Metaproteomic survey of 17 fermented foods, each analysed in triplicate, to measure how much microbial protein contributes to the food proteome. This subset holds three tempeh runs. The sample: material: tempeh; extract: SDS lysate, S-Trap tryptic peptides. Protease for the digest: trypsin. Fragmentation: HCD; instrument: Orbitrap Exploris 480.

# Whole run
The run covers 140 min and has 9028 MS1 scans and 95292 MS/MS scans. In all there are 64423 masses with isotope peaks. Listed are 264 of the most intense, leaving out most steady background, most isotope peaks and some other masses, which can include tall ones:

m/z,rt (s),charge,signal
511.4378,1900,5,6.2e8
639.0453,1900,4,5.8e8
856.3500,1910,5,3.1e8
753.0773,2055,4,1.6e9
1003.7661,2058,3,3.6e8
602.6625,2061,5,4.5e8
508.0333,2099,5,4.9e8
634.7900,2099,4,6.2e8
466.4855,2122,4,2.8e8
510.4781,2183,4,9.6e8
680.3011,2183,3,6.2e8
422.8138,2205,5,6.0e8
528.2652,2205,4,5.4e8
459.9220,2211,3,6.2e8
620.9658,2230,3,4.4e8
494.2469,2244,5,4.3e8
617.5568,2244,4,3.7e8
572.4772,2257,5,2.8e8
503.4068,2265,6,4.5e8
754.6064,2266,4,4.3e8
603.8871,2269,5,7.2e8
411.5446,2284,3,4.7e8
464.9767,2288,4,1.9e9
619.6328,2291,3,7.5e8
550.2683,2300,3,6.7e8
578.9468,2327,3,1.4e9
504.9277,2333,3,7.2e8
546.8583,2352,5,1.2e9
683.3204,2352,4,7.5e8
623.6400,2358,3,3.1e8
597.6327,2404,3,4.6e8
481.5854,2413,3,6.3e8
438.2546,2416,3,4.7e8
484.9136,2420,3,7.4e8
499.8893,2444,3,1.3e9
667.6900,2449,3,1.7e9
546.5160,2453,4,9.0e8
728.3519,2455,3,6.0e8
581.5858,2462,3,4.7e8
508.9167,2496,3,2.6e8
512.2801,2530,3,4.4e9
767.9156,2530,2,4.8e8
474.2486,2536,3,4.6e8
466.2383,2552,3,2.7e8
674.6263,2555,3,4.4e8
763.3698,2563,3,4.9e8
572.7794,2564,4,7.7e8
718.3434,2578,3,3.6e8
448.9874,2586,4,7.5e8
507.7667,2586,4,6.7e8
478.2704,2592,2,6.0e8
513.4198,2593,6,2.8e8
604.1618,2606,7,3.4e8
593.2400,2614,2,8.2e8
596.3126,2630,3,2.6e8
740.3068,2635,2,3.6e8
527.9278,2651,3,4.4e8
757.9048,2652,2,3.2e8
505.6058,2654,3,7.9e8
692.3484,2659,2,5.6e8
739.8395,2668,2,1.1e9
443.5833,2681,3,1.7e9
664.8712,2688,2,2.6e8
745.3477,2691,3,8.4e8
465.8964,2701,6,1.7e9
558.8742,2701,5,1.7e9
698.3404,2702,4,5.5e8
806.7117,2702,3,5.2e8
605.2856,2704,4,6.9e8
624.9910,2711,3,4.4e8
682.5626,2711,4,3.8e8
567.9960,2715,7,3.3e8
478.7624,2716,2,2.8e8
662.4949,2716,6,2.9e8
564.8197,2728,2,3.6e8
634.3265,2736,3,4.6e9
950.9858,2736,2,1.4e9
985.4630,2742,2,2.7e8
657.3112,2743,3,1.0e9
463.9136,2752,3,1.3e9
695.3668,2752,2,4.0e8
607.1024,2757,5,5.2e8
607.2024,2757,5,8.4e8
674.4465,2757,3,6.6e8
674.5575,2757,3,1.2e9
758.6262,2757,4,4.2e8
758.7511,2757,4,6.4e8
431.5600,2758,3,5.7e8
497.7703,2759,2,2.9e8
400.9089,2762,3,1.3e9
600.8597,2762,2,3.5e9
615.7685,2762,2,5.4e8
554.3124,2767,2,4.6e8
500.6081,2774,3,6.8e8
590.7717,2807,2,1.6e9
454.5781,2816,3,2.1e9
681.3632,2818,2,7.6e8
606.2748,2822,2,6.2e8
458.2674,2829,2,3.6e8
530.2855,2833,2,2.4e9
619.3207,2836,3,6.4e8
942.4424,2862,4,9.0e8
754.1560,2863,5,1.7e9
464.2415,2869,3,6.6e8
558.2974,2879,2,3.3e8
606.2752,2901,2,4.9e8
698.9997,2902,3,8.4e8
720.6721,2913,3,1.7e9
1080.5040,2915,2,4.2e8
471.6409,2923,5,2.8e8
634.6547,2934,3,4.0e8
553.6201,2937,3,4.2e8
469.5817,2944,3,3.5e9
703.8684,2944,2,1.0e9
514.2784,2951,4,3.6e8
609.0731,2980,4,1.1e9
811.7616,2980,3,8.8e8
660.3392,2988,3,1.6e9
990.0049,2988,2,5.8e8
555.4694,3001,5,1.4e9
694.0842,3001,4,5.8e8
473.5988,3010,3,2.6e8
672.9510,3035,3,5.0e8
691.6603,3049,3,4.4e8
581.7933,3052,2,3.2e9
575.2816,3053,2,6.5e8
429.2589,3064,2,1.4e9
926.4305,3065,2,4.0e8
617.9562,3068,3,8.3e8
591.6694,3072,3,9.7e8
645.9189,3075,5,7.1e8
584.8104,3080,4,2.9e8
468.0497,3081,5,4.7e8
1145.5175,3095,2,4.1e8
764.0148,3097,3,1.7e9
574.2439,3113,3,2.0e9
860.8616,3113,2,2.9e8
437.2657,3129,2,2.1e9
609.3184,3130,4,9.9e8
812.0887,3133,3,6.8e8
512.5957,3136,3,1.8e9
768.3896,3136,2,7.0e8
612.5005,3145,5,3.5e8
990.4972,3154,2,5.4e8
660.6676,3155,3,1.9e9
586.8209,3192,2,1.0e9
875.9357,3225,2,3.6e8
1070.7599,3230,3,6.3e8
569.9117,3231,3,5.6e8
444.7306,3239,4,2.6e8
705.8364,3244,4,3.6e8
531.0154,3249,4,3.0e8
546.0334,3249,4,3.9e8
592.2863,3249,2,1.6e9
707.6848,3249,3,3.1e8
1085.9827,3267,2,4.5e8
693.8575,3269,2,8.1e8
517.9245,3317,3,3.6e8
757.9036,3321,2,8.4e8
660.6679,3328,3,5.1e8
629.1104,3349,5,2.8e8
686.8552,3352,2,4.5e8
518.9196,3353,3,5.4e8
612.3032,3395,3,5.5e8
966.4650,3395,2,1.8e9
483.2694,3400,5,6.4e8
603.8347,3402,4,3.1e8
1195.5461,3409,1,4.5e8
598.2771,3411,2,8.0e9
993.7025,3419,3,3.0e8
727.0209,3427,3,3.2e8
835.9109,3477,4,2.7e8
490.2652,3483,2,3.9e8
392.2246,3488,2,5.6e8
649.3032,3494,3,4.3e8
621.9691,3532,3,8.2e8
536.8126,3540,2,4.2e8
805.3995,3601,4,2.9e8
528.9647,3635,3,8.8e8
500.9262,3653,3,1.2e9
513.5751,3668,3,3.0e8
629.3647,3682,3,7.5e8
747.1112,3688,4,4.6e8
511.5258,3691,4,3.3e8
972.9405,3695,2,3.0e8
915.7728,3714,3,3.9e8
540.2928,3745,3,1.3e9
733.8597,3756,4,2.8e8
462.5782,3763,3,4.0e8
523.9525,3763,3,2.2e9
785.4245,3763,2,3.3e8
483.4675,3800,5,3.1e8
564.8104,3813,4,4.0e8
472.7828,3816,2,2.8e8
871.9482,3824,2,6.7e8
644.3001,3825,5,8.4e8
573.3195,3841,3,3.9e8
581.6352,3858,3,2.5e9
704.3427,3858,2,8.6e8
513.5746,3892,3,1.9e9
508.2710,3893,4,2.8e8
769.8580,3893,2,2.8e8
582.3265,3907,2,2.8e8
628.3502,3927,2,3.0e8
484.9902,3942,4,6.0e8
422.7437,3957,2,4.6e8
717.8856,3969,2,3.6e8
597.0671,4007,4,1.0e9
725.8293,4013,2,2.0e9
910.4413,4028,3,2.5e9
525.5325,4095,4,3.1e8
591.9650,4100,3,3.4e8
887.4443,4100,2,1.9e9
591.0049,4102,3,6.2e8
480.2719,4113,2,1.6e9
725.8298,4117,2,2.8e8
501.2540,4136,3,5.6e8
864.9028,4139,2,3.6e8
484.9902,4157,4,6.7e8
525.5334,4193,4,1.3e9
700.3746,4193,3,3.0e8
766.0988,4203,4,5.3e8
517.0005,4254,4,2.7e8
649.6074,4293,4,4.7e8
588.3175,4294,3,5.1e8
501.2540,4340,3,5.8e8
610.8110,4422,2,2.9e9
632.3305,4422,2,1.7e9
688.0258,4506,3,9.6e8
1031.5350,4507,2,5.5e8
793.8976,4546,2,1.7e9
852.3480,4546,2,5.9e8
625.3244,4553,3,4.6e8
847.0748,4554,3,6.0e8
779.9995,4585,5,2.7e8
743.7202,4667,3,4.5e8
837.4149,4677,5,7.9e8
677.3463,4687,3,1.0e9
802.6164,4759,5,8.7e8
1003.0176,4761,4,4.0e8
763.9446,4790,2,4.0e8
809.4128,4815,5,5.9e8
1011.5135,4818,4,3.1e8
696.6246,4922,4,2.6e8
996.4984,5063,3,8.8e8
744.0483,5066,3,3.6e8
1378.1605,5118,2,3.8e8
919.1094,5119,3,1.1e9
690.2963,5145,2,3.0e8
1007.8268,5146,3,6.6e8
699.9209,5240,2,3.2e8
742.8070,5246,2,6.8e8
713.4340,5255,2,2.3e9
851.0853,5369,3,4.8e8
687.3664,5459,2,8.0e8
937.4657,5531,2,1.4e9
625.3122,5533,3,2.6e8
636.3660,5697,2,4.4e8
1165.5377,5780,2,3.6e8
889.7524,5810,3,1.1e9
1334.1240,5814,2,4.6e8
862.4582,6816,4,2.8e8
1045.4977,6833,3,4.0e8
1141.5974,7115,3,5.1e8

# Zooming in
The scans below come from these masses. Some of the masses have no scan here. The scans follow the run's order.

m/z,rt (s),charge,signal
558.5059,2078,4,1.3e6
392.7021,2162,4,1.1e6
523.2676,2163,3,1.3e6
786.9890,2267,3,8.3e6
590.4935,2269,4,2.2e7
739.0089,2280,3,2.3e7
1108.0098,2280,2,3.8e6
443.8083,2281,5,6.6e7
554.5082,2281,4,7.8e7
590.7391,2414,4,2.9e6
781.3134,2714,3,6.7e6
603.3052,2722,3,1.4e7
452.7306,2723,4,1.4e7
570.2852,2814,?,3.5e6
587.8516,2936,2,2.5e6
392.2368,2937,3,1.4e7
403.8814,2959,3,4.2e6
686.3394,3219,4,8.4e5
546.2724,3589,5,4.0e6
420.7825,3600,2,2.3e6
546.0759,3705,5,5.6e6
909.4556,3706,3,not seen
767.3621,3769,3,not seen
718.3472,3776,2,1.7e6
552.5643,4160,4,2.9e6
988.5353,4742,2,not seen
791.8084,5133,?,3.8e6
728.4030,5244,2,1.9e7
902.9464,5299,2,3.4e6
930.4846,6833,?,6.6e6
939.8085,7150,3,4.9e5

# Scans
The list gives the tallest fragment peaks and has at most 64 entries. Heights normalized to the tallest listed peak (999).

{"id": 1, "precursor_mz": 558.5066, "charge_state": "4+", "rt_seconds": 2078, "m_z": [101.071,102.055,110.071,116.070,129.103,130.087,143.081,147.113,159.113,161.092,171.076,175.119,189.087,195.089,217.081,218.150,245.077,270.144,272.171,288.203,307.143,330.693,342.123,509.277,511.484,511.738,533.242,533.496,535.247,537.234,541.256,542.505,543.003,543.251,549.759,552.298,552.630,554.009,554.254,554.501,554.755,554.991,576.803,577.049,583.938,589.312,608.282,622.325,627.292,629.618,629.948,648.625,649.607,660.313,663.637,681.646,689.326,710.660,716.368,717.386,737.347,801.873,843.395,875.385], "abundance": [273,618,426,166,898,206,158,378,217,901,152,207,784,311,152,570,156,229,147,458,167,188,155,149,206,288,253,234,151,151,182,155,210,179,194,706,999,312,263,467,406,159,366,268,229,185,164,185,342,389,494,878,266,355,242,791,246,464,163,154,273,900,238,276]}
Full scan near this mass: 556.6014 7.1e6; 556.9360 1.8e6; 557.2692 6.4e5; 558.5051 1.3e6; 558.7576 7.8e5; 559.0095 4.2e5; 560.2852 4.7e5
Rank 1: TSVGHM(ox)PSTKEEGHDFQEAK
ID confidence: good, 95%
Peaks accounted for: 101.071 imm Q | 102.055 imm E | 110.071 imm H | 129.103 y1-H2O | 130.087 y1-NH3 | 147.113 y1 | 161.092 a2 | 171.076 b2-H2O | 189.087 b2 | 195.089 GH internal | 218.150 y2 | 270.144 b3-H2O | 342.123 GHM(ox) internal | 511.484 y18++++ | 511.738 y18++++ 13C | 533.242 y19++++ | 533.496 y19++++ 13C | 537.234 b15+++ | 542.505 precursor-CH4SO++++ | 554.009 precursor-H2O++++ | 554.254 precursor-NH3++++ | 554.501 precursor-NH3++++ 13C | 554.755 precursor-NH3++++ 13C2 | 583.938 y15+++ | 622.325 y5 | 629.618 y16+++ | 629.948 y16+++ 13C | 648.625 y17+++ | 681.646 y18+++ | 710.660 y19+++ | 737.347 y6 | 801.873 y14++ | 843.395 y15-CH4SO++ | 875.385 y15++

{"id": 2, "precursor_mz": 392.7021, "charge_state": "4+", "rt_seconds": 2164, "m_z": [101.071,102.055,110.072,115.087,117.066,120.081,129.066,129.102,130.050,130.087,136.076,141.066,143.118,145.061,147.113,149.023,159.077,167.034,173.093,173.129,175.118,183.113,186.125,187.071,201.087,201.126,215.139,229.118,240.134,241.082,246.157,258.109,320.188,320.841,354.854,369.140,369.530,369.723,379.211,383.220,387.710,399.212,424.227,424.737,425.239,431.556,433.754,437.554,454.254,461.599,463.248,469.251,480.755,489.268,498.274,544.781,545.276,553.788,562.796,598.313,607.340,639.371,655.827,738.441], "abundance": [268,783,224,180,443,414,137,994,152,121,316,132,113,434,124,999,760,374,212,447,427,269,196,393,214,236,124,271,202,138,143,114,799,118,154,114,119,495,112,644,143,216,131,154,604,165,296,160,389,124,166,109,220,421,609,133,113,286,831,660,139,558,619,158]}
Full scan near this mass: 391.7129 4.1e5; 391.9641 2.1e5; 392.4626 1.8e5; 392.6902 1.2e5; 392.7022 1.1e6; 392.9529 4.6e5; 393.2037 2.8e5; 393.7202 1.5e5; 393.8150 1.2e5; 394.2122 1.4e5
Rank 1: GSLDAEEQVGKAHAR
ID confidence: firm, 99%
Peaks accounted for: 101.071 imm Q | 102.055 imm E | 110.072 imm H | 117.066 a2 | 145.061 b2 | 159.077 DA-CO internal | 173.093 AE-CO internal | 175.118 y1 | 186.125 GK internal | 187.071 DA internal | 201.087 AE internal | 229.118 LD internal | 240.134 b3-H2O | 246.157 y2 | 258.109 EQ internal | 320.188 y6++ | 369.723 y7++ | 383.220 y3 | 399.212 y11+++ | 425.239 y8-NH3++ | 433.754 y8++ | 437.554 y12+++ | 454.254 y4 | 489.268 y9-H2O++ | 498.274 y9++ | 553.788 y10-H2O++ | 562.796 y10++ | 598.313 y11++ | 639.371 y6 | 655.827 y12++ | 738.441 y7

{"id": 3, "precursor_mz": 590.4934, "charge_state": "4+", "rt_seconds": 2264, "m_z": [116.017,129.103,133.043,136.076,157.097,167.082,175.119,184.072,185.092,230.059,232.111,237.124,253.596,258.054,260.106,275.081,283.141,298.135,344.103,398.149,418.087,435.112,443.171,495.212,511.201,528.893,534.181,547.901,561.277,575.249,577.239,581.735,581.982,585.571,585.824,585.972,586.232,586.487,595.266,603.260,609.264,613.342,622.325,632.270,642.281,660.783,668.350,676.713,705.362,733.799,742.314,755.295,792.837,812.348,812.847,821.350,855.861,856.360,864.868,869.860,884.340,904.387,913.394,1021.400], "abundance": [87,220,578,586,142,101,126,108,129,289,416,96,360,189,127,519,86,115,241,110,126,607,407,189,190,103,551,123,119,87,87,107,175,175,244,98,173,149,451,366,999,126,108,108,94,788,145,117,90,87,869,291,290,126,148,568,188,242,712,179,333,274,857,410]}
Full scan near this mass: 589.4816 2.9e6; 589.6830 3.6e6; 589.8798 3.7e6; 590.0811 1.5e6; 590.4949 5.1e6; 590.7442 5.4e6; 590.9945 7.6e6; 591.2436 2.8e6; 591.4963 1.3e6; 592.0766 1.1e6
Rank 1: C(cam)NC(cam)VPSGTYGNKHEC(cam)PC(cam)YR
ID confidence: firm, 99%
Peaks accounted for: 133.043 a1 | 136.076 imm Y | 157.097 PS-CO internal | 167.082 PS-H2O internal | 175.119 y1 | 185.092 PS internal | 232.111 C(cam)V-CO internal | 258.054 b2-NH3 | 260.106 C(cam)V internal | 275.081 b2 | 298.135 y4++ | 418.087 b3-NH3 | 435.112 b3 | 495.212 y11+++ | 511.201 y7++ | 528.893 y12+++ | 534.181 b4 | 547.901 y13+++ | 575.249 y8++ | 586.232 precursor-NH3++++ | 586.487 precursor-NH3++++ 13C | 595.266 y4 | 609.264 y15+++ | 632.270 y9++ | 642.281 y16+++ | 660.783 y10++ | 733.799 y11-NH3++ | 742.314 y11++ | 755.295 y5 | 792.837 y12++ | 812.348 y13-H2O++ | 812.847 y13-H2O++ 13C | 821.350 y13++ | 855.861 y14-H2O++ | 856.360 y14-NH3++ | 864.868 y14++ | 884.340 y6 | 904.387 y15-H2O++ | 913.394 y15++ | 1021.400 y7

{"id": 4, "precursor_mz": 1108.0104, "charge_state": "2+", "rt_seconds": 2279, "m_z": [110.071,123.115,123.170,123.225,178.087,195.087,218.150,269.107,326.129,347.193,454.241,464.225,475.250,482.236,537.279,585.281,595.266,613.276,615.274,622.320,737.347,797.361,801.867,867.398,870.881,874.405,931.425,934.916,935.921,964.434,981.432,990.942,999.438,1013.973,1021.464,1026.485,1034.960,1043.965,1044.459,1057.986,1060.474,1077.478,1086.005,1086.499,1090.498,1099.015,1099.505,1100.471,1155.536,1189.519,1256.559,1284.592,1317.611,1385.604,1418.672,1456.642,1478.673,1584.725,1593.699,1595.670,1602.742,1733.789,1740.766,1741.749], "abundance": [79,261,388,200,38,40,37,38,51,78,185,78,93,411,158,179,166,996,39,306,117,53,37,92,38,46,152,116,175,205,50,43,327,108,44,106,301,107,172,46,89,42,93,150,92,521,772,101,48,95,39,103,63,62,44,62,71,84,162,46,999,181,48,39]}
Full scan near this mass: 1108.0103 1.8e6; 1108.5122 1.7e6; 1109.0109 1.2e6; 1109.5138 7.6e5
Relative to scan 1, this peptide measures about 15.99 Da lighter. The peaks in common include scan 1's y2, y5, y6 and y14++. Shifted by that mass, divided by the ion's charge: scan 1's y15++ to 867.398.
Rank 1: TSVGHMPSTKEEGHDFQEAK
ID confidence: firm, 99%
Peaks accounted for: 110.071 imm H | 195.087 GH internal | 218.150 y2 | 269.107 HM internal | 326.129 GHM internal | 347.193 y3 | 454.241 a5 | 464.225 b5-H2O | 475.250 y4 | 482.236 b5 | 585.281 a6 | 595.266 y10++ | 613.276 b6 | 622.320 y5 | 737.347 y6 | 797.361 b8 | 801.867 y14++ | 867.398 y15++ | 870.881 b16++ | 874.405 y7 | 931.425 y8 | 934.916 b17++ | 935.921 y16++ | 964.434 y17++ | 999.438 b18++ | 1013.973 y18++ | 1034.960 b19++ | 1060.474 y9 | 1099.015 precursor-H2O++ | 1099.505 precursor-NH3++ | 1155.536 b11 | 1189.519 y10 | 1284.592 b12 | 1317.611 y11 | 1418.672 y12 | 1478.673 b14 | 1584.725 y14-H2O | 1593.699 b15 | 1602.742 y14 | 1733.789 y15 | 1740.766 b16

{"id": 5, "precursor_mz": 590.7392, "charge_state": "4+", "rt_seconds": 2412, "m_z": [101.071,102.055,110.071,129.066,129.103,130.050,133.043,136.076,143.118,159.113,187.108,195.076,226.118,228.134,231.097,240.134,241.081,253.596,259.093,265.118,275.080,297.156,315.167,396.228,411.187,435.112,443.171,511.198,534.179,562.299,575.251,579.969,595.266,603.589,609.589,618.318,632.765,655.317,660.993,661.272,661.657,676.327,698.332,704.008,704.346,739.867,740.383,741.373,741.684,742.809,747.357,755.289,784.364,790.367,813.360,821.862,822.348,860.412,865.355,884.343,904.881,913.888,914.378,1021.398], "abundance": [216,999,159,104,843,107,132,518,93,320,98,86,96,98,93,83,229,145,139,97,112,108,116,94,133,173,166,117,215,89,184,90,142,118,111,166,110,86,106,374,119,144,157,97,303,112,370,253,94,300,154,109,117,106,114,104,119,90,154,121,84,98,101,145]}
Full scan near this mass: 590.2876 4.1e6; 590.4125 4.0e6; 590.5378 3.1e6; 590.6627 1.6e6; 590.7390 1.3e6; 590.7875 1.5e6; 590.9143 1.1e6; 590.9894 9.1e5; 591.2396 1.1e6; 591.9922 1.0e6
Compared with scan 3, this peptide measures about 0.98 Da heavier. Shared peaks include that scan's b3, b4, y4, y5, y6, y7, y7++ and y8++. Shifted by that mass, divided by the ion's charge: that scan's y9++ to 632.765, y10++ to 661.272, y11++ to 742.809, y14++ to 865.355, y15++ to 913.888.
Rank 1: C(cam)NC(cam)VPSGTYGN(deam)KHEC(cam)PC(cam)YR
ID confidence: firm, 99%
Peaks accounted for: 102.055 imm E | 110.071 imm H | 133.043 a1 | 136.076 imm Y | 275.080 b2 | 435.112 b3 | 511.198 y7++ | 534.179 b4 | 575.251 y8++ | 595.266 y4 | 609.589 y15+++ | 632.765 y9++ | 661.272 y10++ | 742.809 y11++ | 755.289 y5 | 865.355 y14++ | 884.343 y6 | 904.881 y15-H2O++ | 913.888 y15++ | 1021.398 y7

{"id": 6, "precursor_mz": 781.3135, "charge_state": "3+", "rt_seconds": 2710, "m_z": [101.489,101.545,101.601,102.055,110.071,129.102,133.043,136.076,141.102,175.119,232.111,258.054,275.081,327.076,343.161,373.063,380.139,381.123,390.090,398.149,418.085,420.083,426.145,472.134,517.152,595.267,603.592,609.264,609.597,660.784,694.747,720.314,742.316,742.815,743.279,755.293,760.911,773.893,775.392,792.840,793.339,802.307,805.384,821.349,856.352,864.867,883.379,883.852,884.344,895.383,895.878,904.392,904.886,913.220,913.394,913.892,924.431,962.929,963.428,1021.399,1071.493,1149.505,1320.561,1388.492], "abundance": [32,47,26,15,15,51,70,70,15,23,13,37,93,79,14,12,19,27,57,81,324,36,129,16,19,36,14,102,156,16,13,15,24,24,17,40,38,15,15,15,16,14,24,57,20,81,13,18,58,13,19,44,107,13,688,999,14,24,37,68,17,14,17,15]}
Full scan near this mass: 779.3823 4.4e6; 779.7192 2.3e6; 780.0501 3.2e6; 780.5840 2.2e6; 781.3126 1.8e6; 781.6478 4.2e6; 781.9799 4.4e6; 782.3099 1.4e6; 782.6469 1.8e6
Compared with scan 3, this peptide measures about 17.03 Da lighter. Shared peaks include that scan's y6, y7, y10++, y11++, y12++, y13++, y14++ and y15++. Moved by the same mass: scan 3's b2 to 258.054, b3 to 418.085, b4 to 517.152.
Rank 1: C(cam)N(-nh3)C(cam)VPSGTYGNKHEC(cam)PC(cam)YR
ID confidence: fair, 75%
Other contenders: other (speculative, 25%)
Peaks accounted for: 102.055 imm E | 110.071 imm H | 133.043 a1 | 136.076 imm Y | 175.119 y1 | 258.054 b2 | 343.161 PSGT internal | 390.090 a3 | 418.085 b3 | 517.152 b4 | 595.267 y4 | 660.784 y10++ | 742.316 y11++ | 742.815 y11++ 13C | 755.293 y5 | 792.840 y12++ | 793.339 y12++ 13C | 821.349 y13++ | 856.352 y14-NH3++ | 864.867 y14++ | 884.344 y6 | 904.392 y15-H2O++ | 904.886 y15-NH3++ | 913.394 y15++ | 913.892 y15++ 13C | 962.929 y16++ | 963.428 y16++ 13C | 1021.399 y7 | 1149.505 y8 | 1320.561 y10

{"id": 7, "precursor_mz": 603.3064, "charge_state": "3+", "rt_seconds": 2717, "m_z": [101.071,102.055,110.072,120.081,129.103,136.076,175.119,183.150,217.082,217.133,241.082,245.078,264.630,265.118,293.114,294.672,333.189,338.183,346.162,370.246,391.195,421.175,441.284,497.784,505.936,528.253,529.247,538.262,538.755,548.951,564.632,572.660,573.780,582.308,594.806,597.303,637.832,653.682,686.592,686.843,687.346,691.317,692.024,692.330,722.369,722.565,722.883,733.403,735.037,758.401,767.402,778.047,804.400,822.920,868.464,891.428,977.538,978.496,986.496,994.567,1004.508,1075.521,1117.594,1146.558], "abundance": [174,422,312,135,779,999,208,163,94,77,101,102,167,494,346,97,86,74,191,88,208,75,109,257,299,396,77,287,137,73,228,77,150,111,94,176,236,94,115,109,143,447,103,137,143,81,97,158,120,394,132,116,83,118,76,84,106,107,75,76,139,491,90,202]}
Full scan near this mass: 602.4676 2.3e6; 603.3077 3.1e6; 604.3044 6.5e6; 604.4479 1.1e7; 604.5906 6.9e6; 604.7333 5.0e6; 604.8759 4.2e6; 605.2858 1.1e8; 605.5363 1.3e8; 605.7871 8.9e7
Rank 1: YEAGIKAPSSIYHSER
ID confidence: firm, 99%
Peaks accounted for: 102.055 imm E | 110.072 imm H | 136.076 imm Y | 175.119 y1 | 217.082 SE internal | 264.630 y4++ | 265.118 a2 | 293.114 b2 | 346.162 y5++ | 370.246 AGIK internal | 391.195 y3 | 421.175 b4 | 505.936 y14+++ | 528.253 y4 | 538.262 y9++ | 548.951 y15+++ | 573.780 y10++ | 597.303 precursor-H2O+++ | 637.832 y11++ | 691.317 y5 | 722.883 y13++ | 758.401 y14++ | 804.400 y6 | 822.920 y15++ | 891.428 y7 | 986.496 b10-H2O | 1004.508 b10 | 1075.521 y9 | 1117.594 b11 | 1146.558 y10

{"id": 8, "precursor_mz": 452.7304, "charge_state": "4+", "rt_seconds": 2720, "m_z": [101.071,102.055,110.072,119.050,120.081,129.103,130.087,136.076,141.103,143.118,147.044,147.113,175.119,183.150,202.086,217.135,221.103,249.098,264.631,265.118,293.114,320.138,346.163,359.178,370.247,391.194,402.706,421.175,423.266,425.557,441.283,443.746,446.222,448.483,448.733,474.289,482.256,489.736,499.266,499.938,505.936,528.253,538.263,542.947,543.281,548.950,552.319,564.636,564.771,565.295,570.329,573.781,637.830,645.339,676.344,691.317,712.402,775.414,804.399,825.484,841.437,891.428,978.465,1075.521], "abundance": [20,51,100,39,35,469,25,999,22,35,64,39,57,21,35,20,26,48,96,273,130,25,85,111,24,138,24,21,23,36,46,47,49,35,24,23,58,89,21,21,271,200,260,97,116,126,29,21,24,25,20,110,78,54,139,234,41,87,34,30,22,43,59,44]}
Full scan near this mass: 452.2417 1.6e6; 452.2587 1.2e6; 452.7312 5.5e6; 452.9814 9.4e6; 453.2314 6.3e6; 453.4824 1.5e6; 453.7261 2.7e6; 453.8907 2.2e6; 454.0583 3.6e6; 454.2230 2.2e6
Same neutral mass as scan 7, in a different charge state and at about the same time. The peaks in common include scan 7's y6, y7, y9, y9++, y10++, y11++, y14+++ and y15+++.
Rank 1: YEAGIKAPSSIYHSER
ID confidence: firm, 99%
Peaks accounted for: 102.055 imm E | 110.072 imm H | 136.076 imm Y | 175.119 y1 | 264.631 y4++ | 265.118 a2 | 293.114 b2 | 346.163 y5++ | 359.178 y9+++ | 370.247 AGIK internal | 391.194 y3 | 402.706 y6++ | 421.175 b4 | 425.557 y11+++ | 446.222 y7++ | 482.256 y13+++ | 489.736 y8++ | 505.936 y14+++ | 528.253 y4 | 538.263 y9++ | 548.950 y15+++ | 564.771 y10-H2O++ | 573.781 y10++ | 637.830 y11++ | 691.317 y5 | 804.399 y6 | 891.428 y7 | 978.465 y8 | 1075.521 y9

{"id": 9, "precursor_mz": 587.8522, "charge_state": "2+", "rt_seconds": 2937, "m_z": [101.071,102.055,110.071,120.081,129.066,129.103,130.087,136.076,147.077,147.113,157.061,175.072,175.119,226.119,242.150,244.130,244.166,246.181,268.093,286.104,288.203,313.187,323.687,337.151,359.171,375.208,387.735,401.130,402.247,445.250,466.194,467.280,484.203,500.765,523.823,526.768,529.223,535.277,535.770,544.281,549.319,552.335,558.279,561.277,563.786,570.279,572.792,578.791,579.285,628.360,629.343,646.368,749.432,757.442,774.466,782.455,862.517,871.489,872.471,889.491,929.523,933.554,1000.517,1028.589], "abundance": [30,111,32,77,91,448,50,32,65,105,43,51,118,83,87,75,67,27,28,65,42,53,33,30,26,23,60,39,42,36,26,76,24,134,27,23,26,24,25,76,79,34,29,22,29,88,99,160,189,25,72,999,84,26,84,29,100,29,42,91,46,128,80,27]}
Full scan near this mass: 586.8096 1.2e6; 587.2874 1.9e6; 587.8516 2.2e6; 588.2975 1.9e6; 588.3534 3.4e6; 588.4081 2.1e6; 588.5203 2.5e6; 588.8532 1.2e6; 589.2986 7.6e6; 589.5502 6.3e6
Rank 1: AGIALNKNFVK
ID confidence: firm, 99%
Peaks accounted for: 101.071 a2 | 120.081 imm F | 129.066 b2 | 129.103 y1-H2O | 130.087 y1-NH3 | 147.113 y1 | 242.150 b3 | 246.181 y2 | 313.187 b4 | 467.280 y8++ | 523.823 y9++ | 552.335 y10++ | 749.432 y6 | 782.455 b8 | 862.517 y7 | 929.523 b9 | 933.554 y8 | 1028.589 b10

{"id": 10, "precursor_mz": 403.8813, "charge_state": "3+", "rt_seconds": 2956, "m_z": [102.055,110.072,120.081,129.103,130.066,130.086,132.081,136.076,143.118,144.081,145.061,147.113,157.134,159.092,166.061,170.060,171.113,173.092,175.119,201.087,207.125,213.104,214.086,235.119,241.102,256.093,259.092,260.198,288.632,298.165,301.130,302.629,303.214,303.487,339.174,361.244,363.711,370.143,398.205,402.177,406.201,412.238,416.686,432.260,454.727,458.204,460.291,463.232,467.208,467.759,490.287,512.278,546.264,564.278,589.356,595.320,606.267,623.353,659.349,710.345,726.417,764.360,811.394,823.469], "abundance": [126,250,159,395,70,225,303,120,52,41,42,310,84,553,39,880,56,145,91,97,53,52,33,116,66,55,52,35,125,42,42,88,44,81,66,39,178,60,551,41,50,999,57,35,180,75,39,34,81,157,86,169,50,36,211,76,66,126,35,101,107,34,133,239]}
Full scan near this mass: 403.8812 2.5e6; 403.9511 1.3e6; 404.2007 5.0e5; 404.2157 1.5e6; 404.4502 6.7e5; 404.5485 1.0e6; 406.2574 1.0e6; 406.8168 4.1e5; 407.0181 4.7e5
Rank 1: WAEPHVETIK
ID confidence: firm, 99%
Peaks accounted for: 102.055 imm E | 110.072 imm H | 129.103 y1-H2O | 130.086 y1-NH3 | 147.113 y1 | 159.092 imm W | 173.092 AE-CO internal | 201.087 AE internal | 207.125 PH-CO internal | 235.119 PH internal | 260.198 y2 | 361.244 y3 | 363.711 y6++ | 398.205 precursor-NH3+++ | 412.238 y7++ | 463.232 EPHV internal | 467.759 y8-H2O++ | 490.287 y4 | 512.278 y9++ | 564.278 PHVET internal | 589.356 y5 | 726.417 y6 | 823.469 y7

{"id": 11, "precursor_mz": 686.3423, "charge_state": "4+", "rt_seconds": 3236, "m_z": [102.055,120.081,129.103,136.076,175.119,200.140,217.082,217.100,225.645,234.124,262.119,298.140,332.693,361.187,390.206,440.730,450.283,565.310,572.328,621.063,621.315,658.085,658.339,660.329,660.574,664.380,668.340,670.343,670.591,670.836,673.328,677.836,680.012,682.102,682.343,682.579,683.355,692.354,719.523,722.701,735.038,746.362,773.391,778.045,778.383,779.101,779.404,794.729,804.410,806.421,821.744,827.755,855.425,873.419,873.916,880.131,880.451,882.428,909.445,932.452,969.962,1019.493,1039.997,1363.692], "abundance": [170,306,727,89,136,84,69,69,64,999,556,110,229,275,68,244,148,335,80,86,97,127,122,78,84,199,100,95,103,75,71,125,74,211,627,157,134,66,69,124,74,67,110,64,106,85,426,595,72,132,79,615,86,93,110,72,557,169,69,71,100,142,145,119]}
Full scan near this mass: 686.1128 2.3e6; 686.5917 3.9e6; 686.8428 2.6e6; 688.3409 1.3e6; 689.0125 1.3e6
Rank 1: NFVSEKVNDM(ox)AKPEASVTDVDFKR
ID confidence: firm, 99%
Peaks accounted for: 102.055 imm E | 120.081 imm F | 175.119 y1 | 200.140 AK internal | 217.082 SE internal | 225.645 y3++ | 234.124 a2 | 262.119 b2 | 298.140 PEA internal | 332.693 y5++ | 361.187 b3 | 390.206 y6++ | 440.730 y7++ | 450.283 y3 | 565.310 y4 | 621.063 y22++++ | 621.315 y22++++ 13C | 664.380 y5 | 670.343 precursor-CH4SO++++ | 670.591 precursor-CH4SO++++ 13C | 670.836 precursor-CH4SO++++ 13C2 | 680.012 y18+++ | 682.343 y12++ | 722.701 y19+++ | 773.391 y14-NH3++ | 779.404 y6 | 794.729 y21+++ | 827.755 y22+++ | 855.425 y15++ | 873.419 b16-H2O++ | 873.916 b16-NH3++ | 880.451 y7 | 882.428 b16++ | 969.962 y17++ | 1019.493 y18++ | 1039.997 b19++ | 1363.692 y12

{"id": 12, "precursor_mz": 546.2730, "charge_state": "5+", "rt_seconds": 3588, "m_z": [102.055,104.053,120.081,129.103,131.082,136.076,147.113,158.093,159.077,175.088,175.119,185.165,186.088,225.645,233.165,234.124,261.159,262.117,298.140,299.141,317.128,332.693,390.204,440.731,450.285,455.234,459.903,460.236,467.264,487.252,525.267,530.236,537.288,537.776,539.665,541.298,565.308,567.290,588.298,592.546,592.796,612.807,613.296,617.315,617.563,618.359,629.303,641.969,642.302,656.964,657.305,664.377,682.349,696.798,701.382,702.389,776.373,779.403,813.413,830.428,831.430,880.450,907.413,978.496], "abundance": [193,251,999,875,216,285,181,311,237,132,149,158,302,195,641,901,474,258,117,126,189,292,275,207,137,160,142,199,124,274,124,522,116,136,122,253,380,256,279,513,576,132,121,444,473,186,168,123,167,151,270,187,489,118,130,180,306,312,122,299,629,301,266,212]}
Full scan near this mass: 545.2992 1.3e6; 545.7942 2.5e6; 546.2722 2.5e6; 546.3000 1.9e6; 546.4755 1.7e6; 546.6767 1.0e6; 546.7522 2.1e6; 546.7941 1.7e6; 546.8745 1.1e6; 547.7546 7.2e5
Compared with scan 11, this peptide measures about 15.01 Da lighter. Shared peaks include scan 11's y4, y5, y5++, y6, y6++, y7, y7++ and y12++.
Rank 1: NFVSEKVN(deam)DMAKPEASVTDVDFKR
ID confidence: tentative, 60%
Other contenders: N(deam)FVSEKVNDMAKPEASVTDVDFKR (speculative, 15%); NFVSEKVNDMAKPEASVTDVDFKR picked at isotope +1 (speculative, 5%); other (speculative, 20%)
Fragments explained for the first candidate: 102.055 imm E | 104.053 imm M | 120.081 imm F | 158.093 y1-NH3 | 175.119 y1 | 225.645 y3++ | 234.124 a2 | 262.117 b2 | 298.140 PEA internal | 332.693 y5++ | 390.204 y6++ | 440.731 y7++ | 450.285 y3 | 455.234 y12+++ | 460.236 b8++ | 525.267 y9-NH3++ | 565.308 y4 | 641.969 y17+++ | 642.302 y17+++ 13C | 664.377 y5 | 682.349 y12++ | 779.403 y6 | 880.450 y7

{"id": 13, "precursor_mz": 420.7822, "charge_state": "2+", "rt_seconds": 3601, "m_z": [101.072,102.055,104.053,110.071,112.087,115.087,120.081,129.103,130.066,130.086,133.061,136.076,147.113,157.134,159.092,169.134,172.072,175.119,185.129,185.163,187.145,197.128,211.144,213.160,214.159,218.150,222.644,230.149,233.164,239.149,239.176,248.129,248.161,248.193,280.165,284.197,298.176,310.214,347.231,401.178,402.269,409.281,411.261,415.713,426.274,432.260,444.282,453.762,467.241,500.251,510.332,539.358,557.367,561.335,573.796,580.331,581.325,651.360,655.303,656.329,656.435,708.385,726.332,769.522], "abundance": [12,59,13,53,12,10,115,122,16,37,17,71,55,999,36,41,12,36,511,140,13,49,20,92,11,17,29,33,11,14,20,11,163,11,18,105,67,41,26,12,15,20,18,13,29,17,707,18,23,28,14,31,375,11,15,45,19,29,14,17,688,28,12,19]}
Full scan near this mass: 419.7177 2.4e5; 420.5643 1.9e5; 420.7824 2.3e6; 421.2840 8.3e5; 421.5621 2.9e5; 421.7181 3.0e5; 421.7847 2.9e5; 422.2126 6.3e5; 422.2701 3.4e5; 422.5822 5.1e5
Rank 1: ALVLPVTK
ID confidence: firm, 99%
Peaks accounted for: 129.103 y1-H2O | 130.086 y1-NH3 | 147.113 y1 | 157.134 a2 | 169.134 PV-CO internal | 185.129 b2 | 185.163 LV-CO internal | 197.128 PV internal | 211.144 LP internal | 213.160 LV internal | 222.644 y4++ | 230.149 y2-H2O | 248.161 y2 | 280.165 PVT-H2O internal | 284.197 b3 | 298.176 PVT internal | 310.214 VLP internal | 347.231 y3 | 409.281 VLPV internal | 411.261 LPVT internal | 426.274 y4-H2O | 444.282 y4 | 539.358 y5-H2O | 557.367 y5 | 656.435 y6 | 769.522 y7

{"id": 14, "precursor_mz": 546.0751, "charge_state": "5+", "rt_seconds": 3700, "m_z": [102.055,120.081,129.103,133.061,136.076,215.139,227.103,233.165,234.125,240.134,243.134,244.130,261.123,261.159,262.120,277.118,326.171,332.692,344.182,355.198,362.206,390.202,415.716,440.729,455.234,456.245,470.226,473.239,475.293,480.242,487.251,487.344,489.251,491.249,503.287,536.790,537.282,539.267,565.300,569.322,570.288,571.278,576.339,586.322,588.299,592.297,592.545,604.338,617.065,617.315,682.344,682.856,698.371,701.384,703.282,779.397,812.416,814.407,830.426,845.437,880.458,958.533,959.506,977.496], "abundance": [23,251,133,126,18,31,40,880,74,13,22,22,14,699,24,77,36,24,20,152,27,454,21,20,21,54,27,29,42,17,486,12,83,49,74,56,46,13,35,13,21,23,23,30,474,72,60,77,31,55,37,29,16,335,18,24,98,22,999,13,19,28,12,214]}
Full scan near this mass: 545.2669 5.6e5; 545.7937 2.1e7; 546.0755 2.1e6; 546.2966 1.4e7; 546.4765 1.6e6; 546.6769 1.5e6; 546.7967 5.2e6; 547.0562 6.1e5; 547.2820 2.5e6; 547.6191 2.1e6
Against scan 11, the neutral mass is about 16.00 Da lighter. Recurring here: scan 11's b2, y4, y5++, y6, y6++, y7 and y7++.
Rank 1: NFVSEKVNDMAKPEASVTDVDFKR
ID confidence: good, 90%
Peaks accounted for: 102.055 imm E | 120.081 imm F | 234.125 a2 | 262.120 b2 | 332.692 y5++ | 344.182 b6-H2O++ | 390.202 y6++ | 440.729 y7++ | 455.234 b12+++ | 565.300 y4 | 682.344 b12++ | 779.397 y6 | 880.458 y7

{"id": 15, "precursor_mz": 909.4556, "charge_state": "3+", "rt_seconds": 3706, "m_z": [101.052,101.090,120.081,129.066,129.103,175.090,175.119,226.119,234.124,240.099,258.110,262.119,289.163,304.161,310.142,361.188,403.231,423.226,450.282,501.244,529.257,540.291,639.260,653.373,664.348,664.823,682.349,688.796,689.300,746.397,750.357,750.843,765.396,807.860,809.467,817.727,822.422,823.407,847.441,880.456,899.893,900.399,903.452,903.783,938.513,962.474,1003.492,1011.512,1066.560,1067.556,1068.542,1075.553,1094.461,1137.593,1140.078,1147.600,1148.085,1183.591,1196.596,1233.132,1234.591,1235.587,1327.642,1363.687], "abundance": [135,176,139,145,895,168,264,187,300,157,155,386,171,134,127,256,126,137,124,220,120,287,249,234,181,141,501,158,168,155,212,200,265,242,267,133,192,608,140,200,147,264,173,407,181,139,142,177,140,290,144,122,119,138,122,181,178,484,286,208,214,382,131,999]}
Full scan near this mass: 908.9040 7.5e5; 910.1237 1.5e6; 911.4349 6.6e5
The same neutral mass as scan 14, in a different charge state and at about the same time. Recurring here: that scan's b2, b12++ and y7.
Rank 1: NFVSEKVNDMAKPEASVTDVDFKR
ID confidence: firm, 99%
Peaks accounted for: 120.081 imm F | 175.119 y1 | 234.124 a2 | 262.119 b2 | 361.188 b3 | 450.282 y3 | 682.349 b12++ | 746.397 y13++ | 822.422 y22+++ | 847.441 y15++ | 880.456 y7 | 903.452 precursor-H2O+++ | 903.783 precursor-NH3+++ | 1011.512 y18++ | 1066.560 y9 | 1075.553 y19++ | 1137.593 y10 | 1140.078 y20++ | 1183.591 y21++ | 1233.132 y22++ | 1235.587 b11 | 1363.687 b12

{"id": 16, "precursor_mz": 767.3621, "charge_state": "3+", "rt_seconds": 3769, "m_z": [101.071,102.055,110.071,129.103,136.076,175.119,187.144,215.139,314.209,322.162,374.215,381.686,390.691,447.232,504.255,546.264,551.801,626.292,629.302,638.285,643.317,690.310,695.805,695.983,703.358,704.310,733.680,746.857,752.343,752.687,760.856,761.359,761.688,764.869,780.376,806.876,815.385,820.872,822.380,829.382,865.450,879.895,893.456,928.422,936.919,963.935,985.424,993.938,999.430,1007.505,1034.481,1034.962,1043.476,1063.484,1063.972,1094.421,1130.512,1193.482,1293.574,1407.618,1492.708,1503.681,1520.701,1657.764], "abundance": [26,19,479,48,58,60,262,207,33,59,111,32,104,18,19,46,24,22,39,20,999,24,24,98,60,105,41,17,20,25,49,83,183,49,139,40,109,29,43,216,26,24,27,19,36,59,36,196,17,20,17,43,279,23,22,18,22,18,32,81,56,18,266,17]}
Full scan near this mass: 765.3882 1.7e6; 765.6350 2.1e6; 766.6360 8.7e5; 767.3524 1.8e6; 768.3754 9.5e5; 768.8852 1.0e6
Rank 1: TLVNNDDRDSYNLHPGDAQR
ID confidence: firm, 99%
Peaks accounted for: 101.071 imm Q | 110.071 imm H | 136.076 imm Y | 175.119 y1 | 187.144 a2 | 215.139 b2 | 314.209 b3 | 322.162 y6++ | 374.215 y3 | 381.686 y7-H2O++ | 390.691 y7++ | 447.232 y8++ | 504.255 y9++ | 546.264 y5 | 626.292 y6-NH3 | 629.302 y11++ | 638.285 b11-H2O++ | 643.317 y6 | 695.805 b12-NH3++ | 695.983 y18+++ | 704.310 b12++ | 733.680 y19+++ | 752.343 b13-NH3++ | 760.856 b13++ | 761.359 precursor-H2O+++ | 761.688 precursor-NH3+++ | 764.869 y13++ | 780.376 y7 | 820.872 b14-NH3++ | 822.380 y14++ | 829.382 b14++ | 879.895 y15++ | 893.456 y8 | 936.919 y16++ | 963.935 b17++ | 985.424 y17-NH3++ | 993.938 y17++ | 1007.505 y9 | 1034.962 y18-NH3++ | 1043.476 b9 | 1063.484 b19++ | 1130.512 b10 | 1293.574 b11 | 1407.618 b12 | 1492.708 a13 | 1503.681 b13-NH3 | 1520.701 b13 | 1657.764 b14

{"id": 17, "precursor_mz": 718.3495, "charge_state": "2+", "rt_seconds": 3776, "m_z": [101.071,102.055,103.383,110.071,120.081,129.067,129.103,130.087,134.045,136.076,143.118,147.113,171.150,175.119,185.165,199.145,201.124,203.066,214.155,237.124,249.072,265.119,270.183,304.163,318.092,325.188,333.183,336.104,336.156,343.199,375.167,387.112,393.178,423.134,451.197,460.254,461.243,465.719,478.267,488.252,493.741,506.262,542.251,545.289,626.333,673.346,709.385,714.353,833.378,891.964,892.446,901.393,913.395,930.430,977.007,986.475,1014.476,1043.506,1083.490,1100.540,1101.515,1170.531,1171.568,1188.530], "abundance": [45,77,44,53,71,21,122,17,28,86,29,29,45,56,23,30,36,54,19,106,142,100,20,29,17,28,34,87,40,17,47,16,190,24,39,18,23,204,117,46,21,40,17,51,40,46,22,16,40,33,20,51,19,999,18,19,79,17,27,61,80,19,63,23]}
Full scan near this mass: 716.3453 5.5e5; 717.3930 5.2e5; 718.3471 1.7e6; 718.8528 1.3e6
Rank 1: TYAGIPC(cam)GAPLC(cam)R
ID confidence: firm, 99%
Peaks accounted for: 101.071 AG-CO internal | 129.067 AG internal | 136.076 imm Y | 175.119 y1 | 237.124 a2 | 265.119 b2 | 336.156 b3 | 375.167 b4-H2O | 393.178 b4 | 465.719 y8++ | 478.267 a5 | 488.252 b5-H2O | 506.262 b5 | 545.289 y4 | 673.346 y6 | 833.378 y7 | 913.395 y8-NH3 | 930.430 y8 | 1043.506 y9 | 1100.540 y10 | 1171.568 y11

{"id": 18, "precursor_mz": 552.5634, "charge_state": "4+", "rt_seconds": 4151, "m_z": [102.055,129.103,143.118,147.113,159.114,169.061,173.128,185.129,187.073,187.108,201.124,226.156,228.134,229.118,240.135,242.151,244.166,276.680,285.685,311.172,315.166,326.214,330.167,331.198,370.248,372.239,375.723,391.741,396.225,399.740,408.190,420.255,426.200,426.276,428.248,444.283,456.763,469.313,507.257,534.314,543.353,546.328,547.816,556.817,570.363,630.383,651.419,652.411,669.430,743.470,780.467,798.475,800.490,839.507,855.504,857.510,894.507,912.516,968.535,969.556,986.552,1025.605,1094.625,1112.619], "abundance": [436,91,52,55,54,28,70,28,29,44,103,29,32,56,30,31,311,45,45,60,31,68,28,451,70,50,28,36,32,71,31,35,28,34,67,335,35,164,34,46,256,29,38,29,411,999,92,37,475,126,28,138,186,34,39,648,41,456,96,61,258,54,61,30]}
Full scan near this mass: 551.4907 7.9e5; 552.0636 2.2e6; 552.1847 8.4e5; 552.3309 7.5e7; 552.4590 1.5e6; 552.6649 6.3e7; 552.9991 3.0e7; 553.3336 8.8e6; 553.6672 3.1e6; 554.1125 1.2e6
Rank 1: VTGGEVGAASSLAPKIGPLGLSPK picked at isotope +1
ID confidence: fair, 80%
Other contenders: other (speculative, 20%)
Peaks accounted for: 102.055 imm E | 129.103 y1-H2O | 147.113 y1 | 173.128 a2 | 201.124 b2 | 226.156 y2-H2O | 240.135 b3-H2O | 242.151 y5-H2O++ | 244.166 y2 | 315.166 b4 | 331.198 y3 | 426.200 b5-H2O | 426.276 y4-H2O | 444.283 y4 | 547.816 precursor-H2O++++

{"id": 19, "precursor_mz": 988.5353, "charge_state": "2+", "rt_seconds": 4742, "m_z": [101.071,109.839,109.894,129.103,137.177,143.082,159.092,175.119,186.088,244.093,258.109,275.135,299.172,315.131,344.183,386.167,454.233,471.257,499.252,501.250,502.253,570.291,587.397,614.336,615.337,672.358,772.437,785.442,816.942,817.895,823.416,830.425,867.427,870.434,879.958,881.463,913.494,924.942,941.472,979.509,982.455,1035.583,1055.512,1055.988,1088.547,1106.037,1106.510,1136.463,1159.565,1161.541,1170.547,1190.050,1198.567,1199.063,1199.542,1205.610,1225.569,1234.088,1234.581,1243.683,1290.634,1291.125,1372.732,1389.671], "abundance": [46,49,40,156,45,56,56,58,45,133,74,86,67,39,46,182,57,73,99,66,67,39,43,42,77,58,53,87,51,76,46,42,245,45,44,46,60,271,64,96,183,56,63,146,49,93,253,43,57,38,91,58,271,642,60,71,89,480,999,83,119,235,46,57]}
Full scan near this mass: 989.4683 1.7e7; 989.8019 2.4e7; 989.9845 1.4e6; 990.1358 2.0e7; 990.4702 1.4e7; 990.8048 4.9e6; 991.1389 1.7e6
Rank 1: TLEFLEHAFSVDKQIAK
ID confidence: good, 90%
Peaks accounted for: 101.071 imm Q | 129.103 y1-H2O | 344.183 b3 | 587.397 y5 | 816.942 y14++ | 823.416 b14++ | 870.434 b7 | 879.958 b15++ | 881.463 y15++ | 941.472 b8 | 1035.583 y9 | 1088.547 b9 | 1243.683 y11 | 1372.732 y12 | 1389.671 b12

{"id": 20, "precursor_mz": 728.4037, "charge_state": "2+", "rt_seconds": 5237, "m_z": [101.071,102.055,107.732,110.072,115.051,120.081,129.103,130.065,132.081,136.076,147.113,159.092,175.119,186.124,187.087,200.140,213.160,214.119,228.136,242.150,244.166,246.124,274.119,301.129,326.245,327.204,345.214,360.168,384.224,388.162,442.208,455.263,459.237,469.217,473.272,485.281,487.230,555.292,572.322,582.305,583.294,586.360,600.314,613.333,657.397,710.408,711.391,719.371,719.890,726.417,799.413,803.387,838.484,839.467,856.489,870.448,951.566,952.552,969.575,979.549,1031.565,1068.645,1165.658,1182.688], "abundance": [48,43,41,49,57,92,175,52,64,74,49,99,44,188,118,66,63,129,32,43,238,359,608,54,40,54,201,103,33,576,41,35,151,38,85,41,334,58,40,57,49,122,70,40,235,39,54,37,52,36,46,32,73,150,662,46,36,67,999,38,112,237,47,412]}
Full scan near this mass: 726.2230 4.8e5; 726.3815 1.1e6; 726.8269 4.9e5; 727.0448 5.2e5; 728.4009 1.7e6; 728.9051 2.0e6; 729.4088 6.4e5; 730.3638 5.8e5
Rank 1: SWNVLQAALQTPK
ID confidence: firm, 99%
Peaks accounted for: 101.071 imm Q | 129.103 y1-H2O | 147.113 y1 | 159.092 imm W | 186.124 NV-CO internal | 213.160 VL internal | 214.119 NV internal | 242.150 LQ internal | 244.166 y2 | 246.124 a2 | 274.119 b2 | 301.129 WN internal | 327.204 y3-H2O | 345.214 y3 | 360.168 a3 | 384.224 LQAA internal | 388.162 b3 | 455.263 y4-H2O | 459.237 a4 | 469.217 b4-H2O | 473.272 y4 | 487.230 b4 | 572.322 a5 | 582.305 b5-H2O | 583.294 b5-NH3 | 586.360 y5 | 600.314 b5 | 657.397 y6 | 719.890 precursor-NH3++ | 799.413 b7 | 838.484 y8-H2O | 839.467 y8-NH3 | 856.489 y8 | 870.448 b8 | 951.566 y9-H2O | 952.552 y9-NH3 | 969.575 y9 | 1068.645 y10 | 1165.658 y11-NH3 | 1182.688 y11

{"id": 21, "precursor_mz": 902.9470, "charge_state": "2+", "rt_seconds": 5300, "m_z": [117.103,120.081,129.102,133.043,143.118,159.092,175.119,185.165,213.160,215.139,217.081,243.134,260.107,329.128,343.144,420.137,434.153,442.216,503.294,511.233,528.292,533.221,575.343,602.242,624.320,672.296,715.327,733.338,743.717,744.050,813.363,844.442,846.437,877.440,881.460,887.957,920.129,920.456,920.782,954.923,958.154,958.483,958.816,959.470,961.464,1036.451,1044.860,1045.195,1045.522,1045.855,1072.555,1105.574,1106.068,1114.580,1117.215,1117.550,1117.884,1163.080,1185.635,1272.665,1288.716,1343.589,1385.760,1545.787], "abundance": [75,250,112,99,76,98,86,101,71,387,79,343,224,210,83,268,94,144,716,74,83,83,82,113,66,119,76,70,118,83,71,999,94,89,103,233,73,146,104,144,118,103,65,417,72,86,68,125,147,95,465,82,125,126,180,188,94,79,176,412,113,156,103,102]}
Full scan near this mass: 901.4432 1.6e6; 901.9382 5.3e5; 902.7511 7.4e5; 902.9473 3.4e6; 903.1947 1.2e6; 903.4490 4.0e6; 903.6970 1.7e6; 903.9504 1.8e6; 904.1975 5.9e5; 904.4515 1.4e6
Rank 1: VC(cam)C(cam)LSIIDPGDSDIIK
ID confidence: firm, 99%
Peaks accounted for: 129.102 y1-H2O | 133.043 imm C(cam) | 260.107 b2 | 420.137 b3 | 434.153 C(cam)C(cam)L internal | 533.221 b4 | 575.343 y5 | 602.242 b5-H2O | 715.327 b6-H2O | 733.338 b6 | 844.442 y8 | 959.470 y9 | 1072.555 y10 | 1185.635 y11 | 1272.665 y12 | 1385.760 y13 | 1545.787 y14

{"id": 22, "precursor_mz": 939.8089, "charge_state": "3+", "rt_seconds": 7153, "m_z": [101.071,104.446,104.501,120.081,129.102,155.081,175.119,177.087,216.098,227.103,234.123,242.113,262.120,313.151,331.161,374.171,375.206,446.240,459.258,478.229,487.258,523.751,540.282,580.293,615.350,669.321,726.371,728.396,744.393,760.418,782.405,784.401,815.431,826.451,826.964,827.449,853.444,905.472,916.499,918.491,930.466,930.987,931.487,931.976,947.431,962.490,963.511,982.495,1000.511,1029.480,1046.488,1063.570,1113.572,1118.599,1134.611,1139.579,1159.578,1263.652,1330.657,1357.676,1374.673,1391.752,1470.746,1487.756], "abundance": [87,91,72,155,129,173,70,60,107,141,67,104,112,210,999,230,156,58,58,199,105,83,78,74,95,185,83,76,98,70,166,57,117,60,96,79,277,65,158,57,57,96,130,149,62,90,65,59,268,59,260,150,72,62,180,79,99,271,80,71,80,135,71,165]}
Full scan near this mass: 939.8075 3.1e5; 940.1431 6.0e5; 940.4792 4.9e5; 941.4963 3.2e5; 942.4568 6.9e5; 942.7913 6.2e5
Rank 1: NFLAGSQDNVISQIPSQVQELAFPGSA
ID confidence: good, 90%
Peaks accounted for: 101.071 imm Q | 120.081 imm F | 177.087 y2 | 216.098 y3-H2O | 234.123 a2 | 242.113 PGS internal | 262.120 b2 | 313.151 y4-H2O | 331.161 y4 | 375.206 b3 | 446.240 b4 | 478.229 y5 | 540.282 PSQVQ internal | 669.321 PSQVQE internal | 947.431 b9 | 1000.511 y10-H2O | 1029.480 b10-NH3 | 1046.488 b10 | 1159.578 b11 | 1330.657 y13 | 1374.673 b13 | 1470.746 b14-NH3 | 1487.756 b14

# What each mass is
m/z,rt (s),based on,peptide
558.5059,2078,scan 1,TSVGHM(ox)PSTKEEGHDFQEAK
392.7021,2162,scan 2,GSLDAEEQVGKAHAR
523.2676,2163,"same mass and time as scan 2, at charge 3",GSLDAEEQVGKAHAR
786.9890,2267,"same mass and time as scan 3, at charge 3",C(cam)NC(cam)VPSGTYGNKHEC(cam)PC(cam)YR
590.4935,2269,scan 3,C(cam)NC(cam)VPSGTYGNKHEC(cam)PC(cam)YR
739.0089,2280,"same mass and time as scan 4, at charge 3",TSVGHMPSTKEEGHDFQEAK
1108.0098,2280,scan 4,TSVGHMPSTKEEGHDFQEAK
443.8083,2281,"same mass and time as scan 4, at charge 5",TSVGHMPSTKEEGHDFQEAK
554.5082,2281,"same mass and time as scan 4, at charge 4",TSVGHMPSTKEEGHDFQEAK
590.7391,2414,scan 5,C(cam)NC(cam)VPSGTYGN(deam)KHEC(cam)PC(cam)YR
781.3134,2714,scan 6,C(cam)N(-nh3)C(cam)VPSGTYGNKHEC(cam)PC(cam)YR (uncertain)
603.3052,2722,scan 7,YEAGIKAPSSIYHSER
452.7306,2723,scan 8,YEAGIKAPSSIYHSER
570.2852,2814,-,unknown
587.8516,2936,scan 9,AGIALNKNFVK
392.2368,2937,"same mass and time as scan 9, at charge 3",AGIALNKNFVK
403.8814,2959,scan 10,WAEPHVETIK
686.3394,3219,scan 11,NFVSEKVNDM(ox)AKPEASVTDVDFKR
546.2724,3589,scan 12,NFVSEKVN(deam)DMAKPEASVTDVDFKR (uncertain)
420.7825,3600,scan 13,ALVLPVTK
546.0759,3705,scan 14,NFVSEKVNDMAKPEASVTDVDFKR
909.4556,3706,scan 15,NFVSEKVNDMAKPEASVTDVDFKR
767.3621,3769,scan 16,TLVNNDDRDSYNLHPGDAQR
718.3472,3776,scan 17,TYAGIPC(cam)GAPLC(cam)R
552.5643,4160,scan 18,VTGGEVGAASSLAPKIGPLGLSPK picked at isotope +1 (uncertain)
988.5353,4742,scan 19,TLEFLEHAFSVDKQIAK
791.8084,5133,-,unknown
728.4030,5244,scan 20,SWNVLQAALQTPK
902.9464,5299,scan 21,VC(cam)C(cam)LSIIDPGDSDIIK
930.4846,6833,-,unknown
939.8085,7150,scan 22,NFLAGSQDNVISQIPSQVQELAFPGSA